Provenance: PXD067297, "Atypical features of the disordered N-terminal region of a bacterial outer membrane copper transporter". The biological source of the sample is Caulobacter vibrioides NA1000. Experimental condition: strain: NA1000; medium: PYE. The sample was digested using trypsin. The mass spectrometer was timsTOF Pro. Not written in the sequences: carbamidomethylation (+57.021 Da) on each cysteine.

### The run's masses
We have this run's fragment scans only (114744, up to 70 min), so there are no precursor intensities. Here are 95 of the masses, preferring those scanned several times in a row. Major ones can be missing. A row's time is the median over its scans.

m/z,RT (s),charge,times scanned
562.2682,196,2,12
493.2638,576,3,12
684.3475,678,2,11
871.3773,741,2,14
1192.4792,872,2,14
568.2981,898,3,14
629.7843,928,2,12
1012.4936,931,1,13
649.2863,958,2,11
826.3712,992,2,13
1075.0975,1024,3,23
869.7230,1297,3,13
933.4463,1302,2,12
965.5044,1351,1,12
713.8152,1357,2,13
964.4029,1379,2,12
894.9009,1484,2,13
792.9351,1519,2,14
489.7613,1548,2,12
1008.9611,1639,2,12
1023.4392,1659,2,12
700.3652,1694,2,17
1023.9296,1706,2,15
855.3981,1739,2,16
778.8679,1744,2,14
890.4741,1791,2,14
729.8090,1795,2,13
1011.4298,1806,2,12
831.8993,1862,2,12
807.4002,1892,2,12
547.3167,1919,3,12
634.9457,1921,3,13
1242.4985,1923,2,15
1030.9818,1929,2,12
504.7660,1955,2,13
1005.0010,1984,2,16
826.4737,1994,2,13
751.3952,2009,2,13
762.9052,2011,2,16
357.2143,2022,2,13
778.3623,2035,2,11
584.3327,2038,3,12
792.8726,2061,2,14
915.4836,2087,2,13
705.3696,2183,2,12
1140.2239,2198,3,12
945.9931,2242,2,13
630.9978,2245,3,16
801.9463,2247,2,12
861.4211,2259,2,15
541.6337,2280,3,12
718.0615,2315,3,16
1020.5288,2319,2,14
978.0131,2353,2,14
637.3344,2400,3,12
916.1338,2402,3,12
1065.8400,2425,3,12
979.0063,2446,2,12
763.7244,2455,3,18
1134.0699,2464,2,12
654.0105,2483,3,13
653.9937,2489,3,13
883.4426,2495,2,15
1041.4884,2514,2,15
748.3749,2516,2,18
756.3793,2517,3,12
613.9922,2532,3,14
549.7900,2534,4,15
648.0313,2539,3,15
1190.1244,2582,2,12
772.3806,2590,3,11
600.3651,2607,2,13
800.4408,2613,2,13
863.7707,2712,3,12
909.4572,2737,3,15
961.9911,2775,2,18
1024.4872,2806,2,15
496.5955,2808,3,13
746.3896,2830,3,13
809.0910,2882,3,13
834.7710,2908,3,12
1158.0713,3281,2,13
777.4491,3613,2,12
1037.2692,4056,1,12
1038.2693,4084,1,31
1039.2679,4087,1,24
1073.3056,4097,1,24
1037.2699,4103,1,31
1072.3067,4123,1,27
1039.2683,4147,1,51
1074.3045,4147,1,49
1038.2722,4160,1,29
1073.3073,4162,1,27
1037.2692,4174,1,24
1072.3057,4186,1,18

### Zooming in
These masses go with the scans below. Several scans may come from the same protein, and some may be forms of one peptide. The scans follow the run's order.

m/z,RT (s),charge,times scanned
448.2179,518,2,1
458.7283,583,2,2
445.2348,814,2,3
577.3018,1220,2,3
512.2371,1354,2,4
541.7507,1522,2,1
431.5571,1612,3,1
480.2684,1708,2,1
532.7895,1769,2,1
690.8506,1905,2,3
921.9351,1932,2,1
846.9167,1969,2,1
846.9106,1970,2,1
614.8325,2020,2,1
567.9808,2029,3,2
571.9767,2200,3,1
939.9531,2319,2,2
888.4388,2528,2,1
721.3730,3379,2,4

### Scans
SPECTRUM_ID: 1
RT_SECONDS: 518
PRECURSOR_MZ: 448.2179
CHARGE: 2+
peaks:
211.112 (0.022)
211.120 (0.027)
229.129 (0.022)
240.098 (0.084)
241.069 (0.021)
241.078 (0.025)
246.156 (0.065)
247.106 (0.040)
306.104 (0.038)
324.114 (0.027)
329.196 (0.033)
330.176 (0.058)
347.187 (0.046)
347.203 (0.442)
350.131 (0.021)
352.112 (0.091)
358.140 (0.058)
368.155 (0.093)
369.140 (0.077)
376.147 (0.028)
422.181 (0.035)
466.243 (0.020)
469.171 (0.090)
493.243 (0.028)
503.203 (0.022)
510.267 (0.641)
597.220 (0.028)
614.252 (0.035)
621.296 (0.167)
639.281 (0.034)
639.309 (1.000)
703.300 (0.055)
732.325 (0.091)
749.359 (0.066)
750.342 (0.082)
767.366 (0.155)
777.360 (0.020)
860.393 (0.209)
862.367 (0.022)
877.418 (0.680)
Call: QQEYTAR
Match confidence: very strong
What each peak is: y5 (639.309) | y4 (510.267) | y3 (347.203) | y5-H2O (621.296) | y6 (767.366) | b3-H2O (368.155) | b2-NH3 (240.098) | y6-NH3 (750.342) | b3-NH3 (369.140) | y6-H2O (749.359) | y2 (246.156) | y3-NH3 (330.176) | b6-H2O (703.300) | y3-H2O (329.196) | y4-NH3 (493.243) | a2 (229.129)

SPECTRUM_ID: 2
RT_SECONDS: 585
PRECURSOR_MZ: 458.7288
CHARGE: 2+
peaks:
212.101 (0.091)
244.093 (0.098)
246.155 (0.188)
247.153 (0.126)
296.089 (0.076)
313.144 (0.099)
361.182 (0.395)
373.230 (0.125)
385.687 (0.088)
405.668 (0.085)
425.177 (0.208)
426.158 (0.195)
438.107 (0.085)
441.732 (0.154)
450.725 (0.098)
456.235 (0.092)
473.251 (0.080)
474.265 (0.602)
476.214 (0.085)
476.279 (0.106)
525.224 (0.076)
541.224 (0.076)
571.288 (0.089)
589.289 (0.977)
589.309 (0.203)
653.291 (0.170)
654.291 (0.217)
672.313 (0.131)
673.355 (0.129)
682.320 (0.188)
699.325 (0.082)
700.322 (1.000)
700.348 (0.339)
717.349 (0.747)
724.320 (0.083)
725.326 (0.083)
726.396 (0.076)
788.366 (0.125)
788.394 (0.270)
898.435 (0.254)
Call: none found

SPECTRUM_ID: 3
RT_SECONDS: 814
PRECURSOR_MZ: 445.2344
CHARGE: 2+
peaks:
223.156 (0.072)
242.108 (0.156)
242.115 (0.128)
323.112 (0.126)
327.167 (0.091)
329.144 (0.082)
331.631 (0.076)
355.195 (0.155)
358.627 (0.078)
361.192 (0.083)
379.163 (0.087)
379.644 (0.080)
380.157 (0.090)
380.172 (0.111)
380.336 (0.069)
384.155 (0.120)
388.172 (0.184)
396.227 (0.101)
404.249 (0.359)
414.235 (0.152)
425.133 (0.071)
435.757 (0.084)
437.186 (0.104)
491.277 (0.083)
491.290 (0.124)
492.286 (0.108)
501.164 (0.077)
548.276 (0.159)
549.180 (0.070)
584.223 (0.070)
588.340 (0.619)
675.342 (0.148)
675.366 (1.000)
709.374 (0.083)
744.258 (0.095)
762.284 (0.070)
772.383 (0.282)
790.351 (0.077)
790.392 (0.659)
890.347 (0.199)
Call: VDSPSGLSK
Match confidence: very strong
What each peak is: y7 (675.366) | y8 (790.392) | y6 (588.340) | y4 (404.249) | y8-H2O (772.383) | int. PSGL (355.195) | int. PSG (242.115) | y5 (491.277) | int. SPSG (329.144)

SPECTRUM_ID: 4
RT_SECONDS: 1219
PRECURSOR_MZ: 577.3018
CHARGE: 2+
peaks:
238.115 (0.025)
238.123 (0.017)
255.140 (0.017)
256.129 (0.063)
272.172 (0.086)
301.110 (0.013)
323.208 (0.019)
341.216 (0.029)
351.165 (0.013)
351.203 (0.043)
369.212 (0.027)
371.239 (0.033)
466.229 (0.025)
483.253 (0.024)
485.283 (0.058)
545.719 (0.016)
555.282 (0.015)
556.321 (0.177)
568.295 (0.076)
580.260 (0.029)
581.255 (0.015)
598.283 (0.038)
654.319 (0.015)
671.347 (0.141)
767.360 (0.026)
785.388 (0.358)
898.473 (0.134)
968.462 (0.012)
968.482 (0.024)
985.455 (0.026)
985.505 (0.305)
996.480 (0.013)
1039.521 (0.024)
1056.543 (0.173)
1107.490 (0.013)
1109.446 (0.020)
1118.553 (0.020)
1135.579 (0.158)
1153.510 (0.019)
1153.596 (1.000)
Call: PASLNDANVPR
Match confidence: very strong
What each peak is: precursor (1153.596) | y7 (785.388) | y9 (985.505) | y5 (556.321) | y10 (1056.543) | y6 (671.347) | y8 (898.473) | y2 (272.172) | precursor-H2O^2 (568.295) | b3 (256.129) | y4 (485.283) | b4-H2O (351.203) | b6 (598.283) | y3 (371.239) | a4 (341.216) | b4 (369.212) | b3-H2O (238.115) | b5-NH3 (466.229) | b5 (483.253) | y9-NH3 (968.482) | y10-NH3 (1039.521) | y6-NH3 (654.319) | b6-NH3 (581.255)

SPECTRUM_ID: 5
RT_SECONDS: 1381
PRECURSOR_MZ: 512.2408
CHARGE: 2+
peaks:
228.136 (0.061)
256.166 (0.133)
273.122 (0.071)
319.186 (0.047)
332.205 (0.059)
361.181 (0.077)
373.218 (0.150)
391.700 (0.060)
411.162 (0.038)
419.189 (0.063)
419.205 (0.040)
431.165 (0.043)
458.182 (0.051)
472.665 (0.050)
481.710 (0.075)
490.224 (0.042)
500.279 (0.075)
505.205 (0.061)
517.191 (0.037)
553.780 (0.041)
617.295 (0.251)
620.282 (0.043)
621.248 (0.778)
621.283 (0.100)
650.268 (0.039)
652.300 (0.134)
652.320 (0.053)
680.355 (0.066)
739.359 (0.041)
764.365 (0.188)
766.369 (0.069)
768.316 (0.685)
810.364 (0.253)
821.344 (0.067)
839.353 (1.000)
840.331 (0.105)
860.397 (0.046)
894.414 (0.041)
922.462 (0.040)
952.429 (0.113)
Call: ALAFSDEDR
Match confidence: very strong
What each peak is: y7 (839.353) | y5 (621.248) | y6 (768.316) | b3 (256.166) | y8 (952.429) | y2-NH3 (273.122) | y7-H2O (821.344) | y3 (419.189) | y4-NH3 (517.191)

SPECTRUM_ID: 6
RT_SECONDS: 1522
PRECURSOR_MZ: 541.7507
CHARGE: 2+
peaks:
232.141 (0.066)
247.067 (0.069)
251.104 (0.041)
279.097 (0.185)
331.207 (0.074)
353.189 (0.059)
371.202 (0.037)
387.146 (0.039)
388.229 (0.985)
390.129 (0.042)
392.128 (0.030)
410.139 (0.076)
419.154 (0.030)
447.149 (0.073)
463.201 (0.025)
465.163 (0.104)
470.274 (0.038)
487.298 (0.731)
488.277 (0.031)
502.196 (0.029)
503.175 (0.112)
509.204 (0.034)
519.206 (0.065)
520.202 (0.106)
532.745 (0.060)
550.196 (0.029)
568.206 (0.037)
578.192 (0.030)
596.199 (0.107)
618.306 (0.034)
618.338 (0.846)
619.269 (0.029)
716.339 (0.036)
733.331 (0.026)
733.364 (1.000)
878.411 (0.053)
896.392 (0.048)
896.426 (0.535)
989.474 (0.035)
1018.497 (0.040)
Call: GEYDMVGVGR
Match confidence: very strong
What each peak is: y7 (733.364) | y4 (388.229) | y6 (618.338) | y5 (487.298) | y8 (896.426) | int. YD (279.097) | b5 (596.199) | b4 (465.163) | int. YDM (410.139) | y3 (331.207) | b4-H2O (447.149) | y2 (232.141) | precursor-H2O^2 (532.745) | y8-H2O (878.411) | int. YD-CO (251.104) | y5-NH3 (470.274) | a5 (568.206) | y4-NH3 (371.202) | y7-NH3 (716.339) | int. YDMV (509.204) | b5-H2O (578.192)

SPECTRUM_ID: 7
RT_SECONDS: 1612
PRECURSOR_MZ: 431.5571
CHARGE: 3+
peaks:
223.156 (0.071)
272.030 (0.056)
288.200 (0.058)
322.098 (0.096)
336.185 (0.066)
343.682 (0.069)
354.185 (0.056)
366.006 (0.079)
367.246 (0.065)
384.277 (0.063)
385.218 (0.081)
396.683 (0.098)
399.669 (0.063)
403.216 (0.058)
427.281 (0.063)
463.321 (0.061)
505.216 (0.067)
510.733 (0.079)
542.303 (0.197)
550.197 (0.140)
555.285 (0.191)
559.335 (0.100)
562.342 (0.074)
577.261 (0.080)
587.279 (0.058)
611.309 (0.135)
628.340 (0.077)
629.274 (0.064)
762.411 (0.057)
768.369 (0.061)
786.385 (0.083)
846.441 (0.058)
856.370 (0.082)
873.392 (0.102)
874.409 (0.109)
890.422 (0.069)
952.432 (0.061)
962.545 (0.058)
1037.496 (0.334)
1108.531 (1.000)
Compared with scan 5, this peptide measures about 269.18 Da heavier. Moved by the same mass: scan 5's y5 to 890.422 (y7 here), y6 to 1037.496 (y8 here), y7 to 1108.531 (y9 here).
Call: ALAFSDEDRLR
Match confidence: very strong
What each peak is: y9 (1108.531) | y8 (1037.496) | y4-NH3 (542.303) | y10^2 (611.309) | y7-NH3 (873.392) | y4 (559.335) | y6-NH3 (786.385) | b4-H2O (385.218) | y8-NH3^2 (510.733) | y7 (890.422) | y3-NH3 (427.281) | y2 (288.200) | b6-H2O (587.279)

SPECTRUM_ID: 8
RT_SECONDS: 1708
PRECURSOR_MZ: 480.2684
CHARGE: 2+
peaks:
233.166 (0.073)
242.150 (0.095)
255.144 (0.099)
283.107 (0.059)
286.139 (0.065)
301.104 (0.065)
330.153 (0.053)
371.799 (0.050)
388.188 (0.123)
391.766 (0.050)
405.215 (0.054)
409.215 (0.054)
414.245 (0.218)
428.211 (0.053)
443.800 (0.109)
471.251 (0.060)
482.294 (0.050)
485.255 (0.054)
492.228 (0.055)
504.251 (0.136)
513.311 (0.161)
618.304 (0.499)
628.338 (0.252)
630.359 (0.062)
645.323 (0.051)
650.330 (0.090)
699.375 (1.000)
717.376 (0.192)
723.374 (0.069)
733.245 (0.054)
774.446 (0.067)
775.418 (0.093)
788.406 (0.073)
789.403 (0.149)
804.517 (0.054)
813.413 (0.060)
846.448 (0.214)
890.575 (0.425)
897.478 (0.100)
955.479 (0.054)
Call: IFADVAAPR
Match confidence: very strong
What each peak is: y7 (699.375) | y6 (628.338) | y4 (414.245) | y8 (846.448) | y5 (513.311) | y2-NH3 (255.144) | int. VAA (242.150) | a2 (233.166) | int. ADV (286.139)

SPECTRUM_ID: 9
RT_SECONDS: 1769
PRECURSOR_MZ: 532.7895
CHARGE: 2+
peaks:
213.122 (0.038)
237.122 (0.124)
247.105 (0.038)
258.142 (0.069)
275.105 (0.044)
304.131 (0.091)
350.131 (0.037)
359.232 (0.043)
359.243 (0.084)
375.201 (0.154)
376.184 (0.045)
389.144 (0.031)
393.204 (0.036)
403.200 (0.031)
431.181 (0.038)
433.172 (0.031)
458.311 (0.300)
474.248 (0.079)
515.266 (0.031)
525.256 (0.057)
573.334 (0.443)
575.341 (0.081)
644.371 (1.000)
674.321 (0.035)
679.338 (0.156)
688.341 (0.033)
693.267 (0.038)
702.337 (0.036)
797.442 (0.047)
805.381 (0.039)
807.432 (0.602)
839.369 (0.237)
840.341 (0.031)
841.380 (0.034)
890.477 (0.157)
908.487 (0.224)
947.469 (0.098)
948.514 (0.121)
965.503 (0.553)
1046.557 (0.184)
Call: VGTYADVLAR
Match confidence: very strong
What each peak is: y6 (644.371) | y7 (807.432) | y9 (965.503) | y5 (573.334) | y4 (458.311) | y8 (908.487) | b9 (890.477) | y3 (359.243) | y9-H2O^2 (474.248) | b3 (258.142) | int. YAD (350.131) | b7-H2O (688.341) | b4-H2O (403.200)

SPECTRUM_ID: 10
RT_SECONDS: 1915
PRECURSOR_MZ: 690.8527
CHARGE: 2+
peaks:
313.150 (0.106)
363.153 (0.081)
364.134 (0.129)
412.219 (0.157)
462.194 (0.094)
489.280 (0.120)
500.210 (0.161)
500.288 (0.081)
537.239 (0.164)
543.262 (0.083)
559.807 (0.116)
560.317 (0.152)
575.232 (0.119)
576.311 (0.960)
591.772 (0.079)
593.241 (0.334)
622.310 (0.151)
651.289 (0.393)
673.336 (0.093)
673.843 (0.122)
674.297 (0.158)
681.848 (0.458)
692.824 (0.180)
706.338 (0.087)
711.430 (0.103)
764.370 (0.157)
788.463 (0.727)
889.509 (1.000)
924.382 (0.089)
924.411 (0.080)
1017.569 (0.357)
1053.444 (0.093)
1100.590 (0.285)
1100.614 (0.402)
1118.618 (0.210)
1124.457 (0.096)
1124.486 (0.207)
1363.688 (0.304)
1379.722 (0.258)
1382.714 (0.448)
Call: MMTQTVLSSVQR
Match confidence: very strong
What each peak is: y8 (889.509) | y5 (576.311) | y7 (788.463) | precursor-H2O^2 (681.848) | y10-H2O (1100.614) | y9 (1017.569) | b5 (593.241) | y10 (1118.618) | b6-H2O (674.297) | b3 (364.134) | y4 (489.280) | b5-H2O (575.232) | y10^2 (559.807) | y9-H2O^2 (500.288)

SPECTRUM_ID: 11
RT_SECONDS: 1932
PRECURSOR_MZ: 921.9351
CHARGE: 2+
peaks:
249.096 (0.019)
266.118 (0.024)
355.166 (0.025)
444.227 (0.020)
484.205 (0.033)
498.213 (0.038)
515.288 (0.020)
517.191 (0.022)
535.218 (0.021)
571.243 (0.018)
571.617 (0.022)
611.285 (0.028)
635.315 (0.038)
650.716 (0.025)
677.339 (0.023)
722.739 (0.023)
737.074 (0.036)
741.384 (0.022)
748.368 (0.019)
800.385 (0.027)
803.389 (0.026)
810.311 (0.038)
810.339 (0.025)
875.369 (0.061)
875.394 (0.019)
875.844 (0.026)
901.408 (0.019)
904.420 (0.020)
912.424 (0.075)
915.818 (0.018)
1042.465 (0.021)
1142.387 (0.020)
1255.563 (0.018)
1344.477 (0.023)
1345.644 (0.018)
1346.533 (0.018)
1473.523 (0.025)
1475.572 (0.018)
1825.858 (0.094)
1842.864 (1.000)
Call: HQTMIQETDLADIDGR
Match confidence: very weak
What each peak is: precursor (1842.864) | b4 (498.213) | b5 (611.285) | y7-H2O (741.384) | b2-NH3 (249.096) | y12 (1345.644)

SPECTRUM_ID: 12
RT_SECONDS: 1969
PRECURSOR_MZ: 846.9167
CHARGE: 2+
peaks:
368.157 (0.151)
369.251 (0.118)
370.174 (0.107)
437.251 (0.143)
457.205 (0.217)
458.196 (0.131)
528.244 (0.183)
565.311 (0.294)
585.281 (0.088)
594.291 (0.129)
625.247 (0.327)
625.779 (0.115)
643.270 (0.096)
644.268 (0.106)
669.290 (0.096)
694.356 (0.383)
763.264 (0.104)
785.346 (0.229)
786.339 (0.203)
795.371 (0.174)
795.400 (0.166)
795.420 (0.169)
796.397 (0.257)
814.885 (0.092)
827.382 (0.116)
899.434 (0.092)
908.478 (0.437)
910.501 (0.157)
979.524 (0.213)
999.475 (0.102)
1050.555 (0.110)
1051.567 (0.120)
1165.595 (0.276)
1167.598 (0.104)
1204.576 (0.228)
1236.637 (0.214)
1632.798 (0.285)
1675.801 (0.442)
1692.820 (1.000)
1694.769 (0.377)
Call: AQADAADAALTEAGYVR
Match confidence: very strong
What each peak is: precursor (1692.820) | y8 (908.478) | y6 (694.356) | y5 (565.311) | y11 (1165.595) | b9 (785.346) | b5 (457.205) | y12 (1236.637) | y9 (979.524) | b6 (528.244) | y7 (795.400) | b4-H2O (368.157) | y3 (437.251) | y10+i (1051.567) | y10 (1050.555) | b11 (999.475) | b7 (643.270)

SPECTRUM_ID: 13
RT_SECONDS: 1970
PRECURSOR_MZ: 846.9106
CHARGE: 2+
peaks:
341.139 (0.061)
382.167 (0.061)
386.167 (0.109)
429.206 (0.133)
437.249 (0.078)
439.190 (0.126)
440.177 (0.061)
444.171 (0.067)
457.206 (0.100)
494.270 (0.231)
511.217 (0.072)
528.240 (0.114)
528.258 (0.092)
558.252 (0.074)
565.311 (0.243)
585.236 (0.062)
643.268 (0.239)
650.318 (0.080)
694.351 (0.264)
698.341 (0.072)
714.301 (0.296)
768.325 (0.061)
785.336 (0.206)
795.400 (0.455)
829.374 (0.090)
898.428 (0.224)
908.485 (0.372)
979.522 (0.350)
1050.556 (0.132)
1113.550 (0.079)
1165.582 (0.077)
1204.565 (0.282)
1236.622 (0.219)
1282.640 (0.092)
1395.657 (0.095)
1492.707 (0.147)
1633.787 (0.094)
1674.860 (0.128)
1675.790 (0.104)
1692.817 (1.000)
Same precursor as scan 12 and at about the same time. Recurring here: that scan's y5, y6, y7, y8, y9, y10, y11 and y12.
Call: AQADAADAALTEAGYVR
Match confidence: very strong
What each peak is: precursor (1692.817) | y7 (795.400) | y8 (908.485) | y9 (979.522) | b8 (714.301) | y6 (694.351) | y5 (565.311) | b7 (643.268) | y4 (494.270) | b10 (898.428) | y12 (1236.622) | b9 (785.336) | a5 (429.206) | y10 (1050.556) | b5-H2O (439.190) | b6 (528.240) | b4 (386.167) | b5 (457.206) | y3 (437.249) | y11 (1165.582) | b6-NH3 (511.217) | b5-NH3 (440.177) | b9-NH3 (768.325)

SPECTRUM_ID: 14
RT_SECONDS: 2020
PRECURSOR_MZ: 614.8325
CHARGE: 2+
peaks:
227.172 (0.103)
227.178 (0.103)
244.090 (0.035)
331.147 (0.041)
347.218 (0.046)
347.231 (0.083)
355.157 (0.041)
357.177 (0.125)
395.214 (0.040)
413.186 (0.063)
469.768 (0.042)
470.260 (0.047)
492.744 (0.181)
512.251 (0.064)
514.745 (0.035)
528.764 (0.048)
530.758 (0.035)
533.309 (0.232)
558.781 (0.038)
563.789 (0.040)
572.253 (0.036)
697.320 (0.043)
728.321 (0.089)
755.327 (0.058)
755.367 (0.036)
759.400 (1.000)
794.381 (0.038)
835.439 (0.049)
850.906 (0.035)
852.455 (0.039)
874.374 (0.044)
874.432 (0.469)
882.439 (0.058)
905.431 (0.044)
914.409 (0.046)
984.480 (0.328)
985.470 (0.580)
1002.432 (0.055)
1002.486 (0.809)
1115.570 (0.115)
Call: LLQDPEWVTK
Match confidence: very strong
What each peak is: y6 (759.400) | y8 (1002.486) | y8-NH3 (985.470) | y7 (874.432) | y8-H2O (984.480) | y4 (533.309) | y8-H2O^2 (492.744) | int. LQD (357.177) | y9 (1115.570) | b2 (227.178) | y3 (347.231) | int. PEWV (512.251) | b7 (882.439) | b4 (470.260)

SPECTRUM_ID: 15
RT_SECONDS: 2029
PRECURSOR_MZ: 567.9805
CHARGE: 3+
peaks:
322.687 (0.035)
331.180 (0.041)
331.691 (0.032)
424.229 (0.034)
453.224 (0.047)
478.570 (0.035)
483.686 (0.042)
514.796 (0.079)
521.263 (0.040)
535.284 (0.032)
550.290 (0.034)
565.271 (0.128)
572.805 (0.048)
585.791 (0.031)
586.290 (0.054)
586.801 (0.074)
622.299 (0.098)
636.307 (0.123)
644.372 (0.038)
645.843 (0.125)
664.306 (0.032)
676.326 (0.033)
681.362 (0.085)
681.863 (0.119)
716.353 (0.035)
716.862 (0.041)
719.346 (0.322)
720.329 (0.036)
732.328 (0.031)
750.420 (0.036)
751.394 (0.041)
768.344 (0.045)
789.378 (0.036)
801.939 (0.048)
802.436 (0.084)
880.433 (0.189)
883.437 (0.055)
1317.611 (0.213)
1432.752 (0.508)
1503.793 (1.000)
Call: VVAAAFDDRLPATVTR
Match confidence: very strong
What each peak is: y14 (1503.793) | y13 (1432.752) | y11^2 (645.843) | y12^2+i (681.863) | y12^2 (681.362) | y15^2+i (802.436) | y9^2 (514.796) | y15^2 (801.939) | y6 (644.372) | b8 (789.378) | y6^2 (322.687)
Probable second peptide in the scan: LENAHAIMVPGGFGER [z=3] - b5 (565.271) | b6 (636.307) | y7 (719.346) | b8 (880.433)

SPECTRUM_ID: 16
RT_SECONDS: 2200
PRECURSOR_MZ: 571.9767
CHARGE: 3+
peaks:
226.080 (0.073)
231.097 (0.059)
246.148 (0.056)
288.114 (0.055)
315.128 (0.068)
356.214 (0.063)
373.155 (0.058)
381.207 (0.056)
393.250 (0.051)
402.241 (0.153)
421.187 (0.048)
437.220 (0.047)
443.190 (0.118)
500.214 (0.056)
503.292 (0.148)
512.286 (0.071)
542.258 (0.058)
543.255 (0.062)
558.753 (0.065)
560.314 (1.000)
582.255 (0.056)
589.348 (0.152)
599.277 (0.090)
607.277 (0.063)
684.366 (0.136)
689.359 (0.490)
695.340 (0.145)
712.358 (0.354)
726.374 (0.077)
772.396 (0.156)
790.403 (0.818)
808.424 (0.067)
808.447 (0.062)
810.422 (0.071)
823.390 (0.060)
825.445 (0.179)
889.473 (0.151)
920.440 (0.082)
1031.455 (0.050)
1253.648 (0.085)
Call: AENQVGLIVTEGTGVAR
Match confidence: very strong
What each peak is: y6 (560.314) | y8 (790.403) | y7 (689.359) | b7 (712.358) | b8 (825.445) | y8-H2O (772.396) | y4 (402.241) | y9 (889.473) | y5 (503.292) | b7-NH3 (695.340) | a7 (684.366) | b4 (443.190) | b6 (599.277) | b3 (315.128) | b8-NH3 (808.424) | int. TE (231.097) | b5 (542.258) | b6-NH3 (582.255)

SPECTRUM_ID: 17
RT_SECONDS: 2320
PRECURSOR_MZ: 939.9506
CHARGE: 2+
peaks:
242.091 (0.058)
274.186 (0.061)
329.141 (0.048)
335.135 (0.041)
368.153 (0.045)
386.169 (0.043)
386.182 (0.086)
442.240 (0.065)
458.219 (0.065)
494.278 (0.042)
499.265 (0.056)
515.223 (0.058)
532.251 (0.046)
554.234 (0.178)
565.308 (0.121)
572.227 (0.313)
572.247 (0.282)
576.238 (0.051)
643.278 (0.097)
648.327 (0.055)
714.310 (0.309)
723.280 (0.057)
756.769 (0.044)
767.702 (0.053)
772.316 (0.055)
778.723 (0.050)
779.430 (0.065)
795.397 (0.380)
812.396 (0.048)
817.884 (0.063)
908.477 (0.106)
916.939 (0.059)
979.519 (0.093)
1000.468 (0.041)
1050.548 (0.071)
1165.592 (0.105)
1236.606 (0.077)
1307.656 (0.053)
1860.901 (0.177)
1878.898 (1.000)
Relative to scan 12, this peptide measures about 186.07 Da heavier. The peaks in common include that scan's y5, y7, y8, y9, y10 and y11. Moved by the same mass: scan 12's b5 to 643.278 (b6 here), b6 to 714.310 (b7 here).
Call: WAQADAADAALTEAGYVR
Match confidence: very strong
What each peak is: precursor (1878.898) | y7 (795.397) | b7 (714.310) | b5 (572.247) | b5-H2O (554.234) | y5 (565.308) | y8 (908.477) | y11 (1165.592) | b6 (643.278) | y9 (979.519) | b3 (386.182) | y12 (1236.606) | y10 (1050.548) | y2 (274.186) | y13 (1307.656) | y4 (494.278)

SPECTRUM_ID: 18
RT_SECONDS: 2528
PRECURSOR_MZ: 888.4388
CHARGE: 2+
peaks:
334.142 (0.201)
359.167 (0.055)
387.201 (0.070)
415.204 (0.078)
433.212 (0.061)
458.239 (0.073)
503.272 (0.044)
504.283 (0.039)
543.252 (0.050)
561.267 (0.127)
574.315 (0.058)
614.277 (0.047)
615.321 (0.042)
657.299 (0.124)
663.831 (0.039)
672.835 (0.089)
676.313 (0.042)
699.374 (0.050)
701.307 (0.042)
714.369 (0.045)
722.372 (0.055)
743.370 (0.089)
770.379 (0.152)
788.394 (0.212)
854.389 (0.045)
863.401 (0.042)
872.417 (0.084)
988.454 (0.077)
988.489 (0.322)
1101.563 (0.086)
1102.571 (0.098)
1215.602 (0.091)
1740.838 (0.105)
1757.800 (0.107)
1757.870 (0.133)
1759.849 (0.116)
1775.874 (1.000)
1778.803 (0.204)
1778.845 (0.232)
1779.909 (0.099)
Call: EGFVQNLTPTDAWAAR
Match confidence: strong
What each peak is: precursor (1775.874) | y9 (988.489) | b7 (788.394) | b3 (334.142) | b7-H2O (770.379) | b5 (561.267) | b6-H2O (657.299) | y10+i (1102.571) | y11 (1215.602) | y10 (1101.563) | b8-NH3 (872.417) | b4-H2O (415.204) | b4 (433.212) | y5 (574.315) | b5-H2O (543.252) | y4 (503.272) | y12-NH3^2 (663.831)

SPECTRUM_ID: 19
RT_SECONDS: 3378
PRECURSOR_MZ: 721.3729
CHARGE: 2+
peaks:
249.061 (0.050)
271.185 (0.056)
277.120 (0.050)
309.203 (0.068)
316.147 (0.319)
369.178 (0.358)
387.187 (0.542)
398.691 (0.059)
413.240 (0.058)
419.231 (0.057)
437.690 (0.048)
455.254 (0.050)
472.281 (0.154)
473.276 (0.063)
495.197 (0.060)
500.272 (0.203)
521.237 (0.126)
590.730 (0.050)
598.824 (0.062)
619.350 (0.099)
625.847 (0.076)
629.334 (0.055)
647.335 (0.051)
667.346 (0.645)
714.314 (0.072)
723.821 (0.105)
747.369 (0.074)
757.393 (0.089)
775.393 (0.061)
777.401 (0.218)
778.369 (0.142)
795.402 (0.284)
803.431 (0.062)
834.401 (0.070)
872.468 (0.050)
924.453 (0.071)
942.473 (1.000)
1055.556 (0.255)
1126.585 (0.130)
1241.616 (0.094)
Call: SLDALFQPFEFK
Match confidence: very strong
What each peak is: y7 (942.473) | y5 (667.346) | b4 (387.187) | b4-H2O (369.178) | b3 (316.147) | y6 (795.402) | y8 (1055.556) | y6-H2O (777.401) | b5 (500.272) | y6-NH3 (778.369) | y9 (1126.585) | int. PFEF (521.237) | y10 (1241.616) | b7-H2O (757.393) | y7-H2O (924.453) | b7 (775.393) | int. LDAL (413.240) | b6-H2O (629.334) | b6 (647.335) | int. FE (277.120)

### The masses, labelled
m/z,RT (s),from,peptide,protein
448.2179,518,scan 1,QQEYTAR,Old yellow enzyme (OYE)-family NADH:flavin oxidoreductase (A0A0H3C8H7)
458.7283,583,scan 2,not assigned,-
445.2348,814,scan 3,VDSPSGLSK,Old yellow enzyme (OYE)-family NADH:flavin oxidoreductase (A0A0H3C8H7)
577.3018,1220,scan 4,PASLNDANVPR,Old yellow enzyme (OYE)-family NADH:flavin oxidoreductase (A0A0H3C8H7)
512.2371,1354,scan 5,ALAFSDEDR,hemN
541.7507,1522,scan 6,GEYDMVGVGR,Old yellow enzyme (OYE)-family NADH:flavin oxidoreductase (A0A0H3C8H7)
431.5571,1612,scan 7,ALAFSDEDRLR,hemN
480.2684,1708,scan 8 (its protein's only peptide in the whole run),IFADVAAPR,Uncharacterized protein (A0A0H3C362) (rests on one peptide)
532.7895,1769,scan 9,VGTYADVLAR,hemN
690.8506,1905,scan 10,MMTQTVLSSVQR,hemN
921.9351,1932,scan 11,HQTMIQETDLADIDGR (only a guess),"hemN, if the peptide is right"
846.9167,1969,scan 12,AQADAADAALTEAGYVR,hemN
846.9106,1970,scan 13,AQADAADAALTEAGYVR,hemN
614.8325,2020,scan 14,LLQDPEWVTK,Old yellow enzyme (OYE)-family NADH:flavin oxidoreductase (A0A0H3C8H7)
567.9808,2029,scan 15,VVAAAFDDRLPATVTR,hemN
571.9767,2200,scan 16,AENQVGLIVTEGTGVAR,Old yellow enzyme (OYE)-family NADH:flavin oxidoreductase (A0A0H3C8H7)
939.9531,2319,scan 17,WAQADAADAALTEAGYVR,hemN
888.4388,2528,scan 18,EGFVQNLTPTDAWAAR,hemN
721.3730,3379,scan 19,SLDALFQPFEFK,Old yellow enzyme (OYE)-family NADH:flavin oxidoreductase (A0A0H3C8H7)

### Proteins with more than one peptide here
- Scans 1, 3, 4, 6, 14, 16 and 19: 7 peptides of Old yellow enzyme (OYE)-family NADH:flavin oxidoreductase (CCNA_02213, A0A0H3C8H7). These scans cover residues 2-13, 48-75, 118-126, 226-232, 322-331 and 333-342 of its 363 residues.
- Scans 5, 7, 9, 10, 12, 13, 15, 17 and 18: 8 peptides of Coproporphyrinogen-III oxidase (hemN, A0A0H3C9G8). These scans cover residues 1-12, 81-90, 267-284, 334-349, 360-370 and 434-449 of its 454 residues. Scan 11 may belong here too.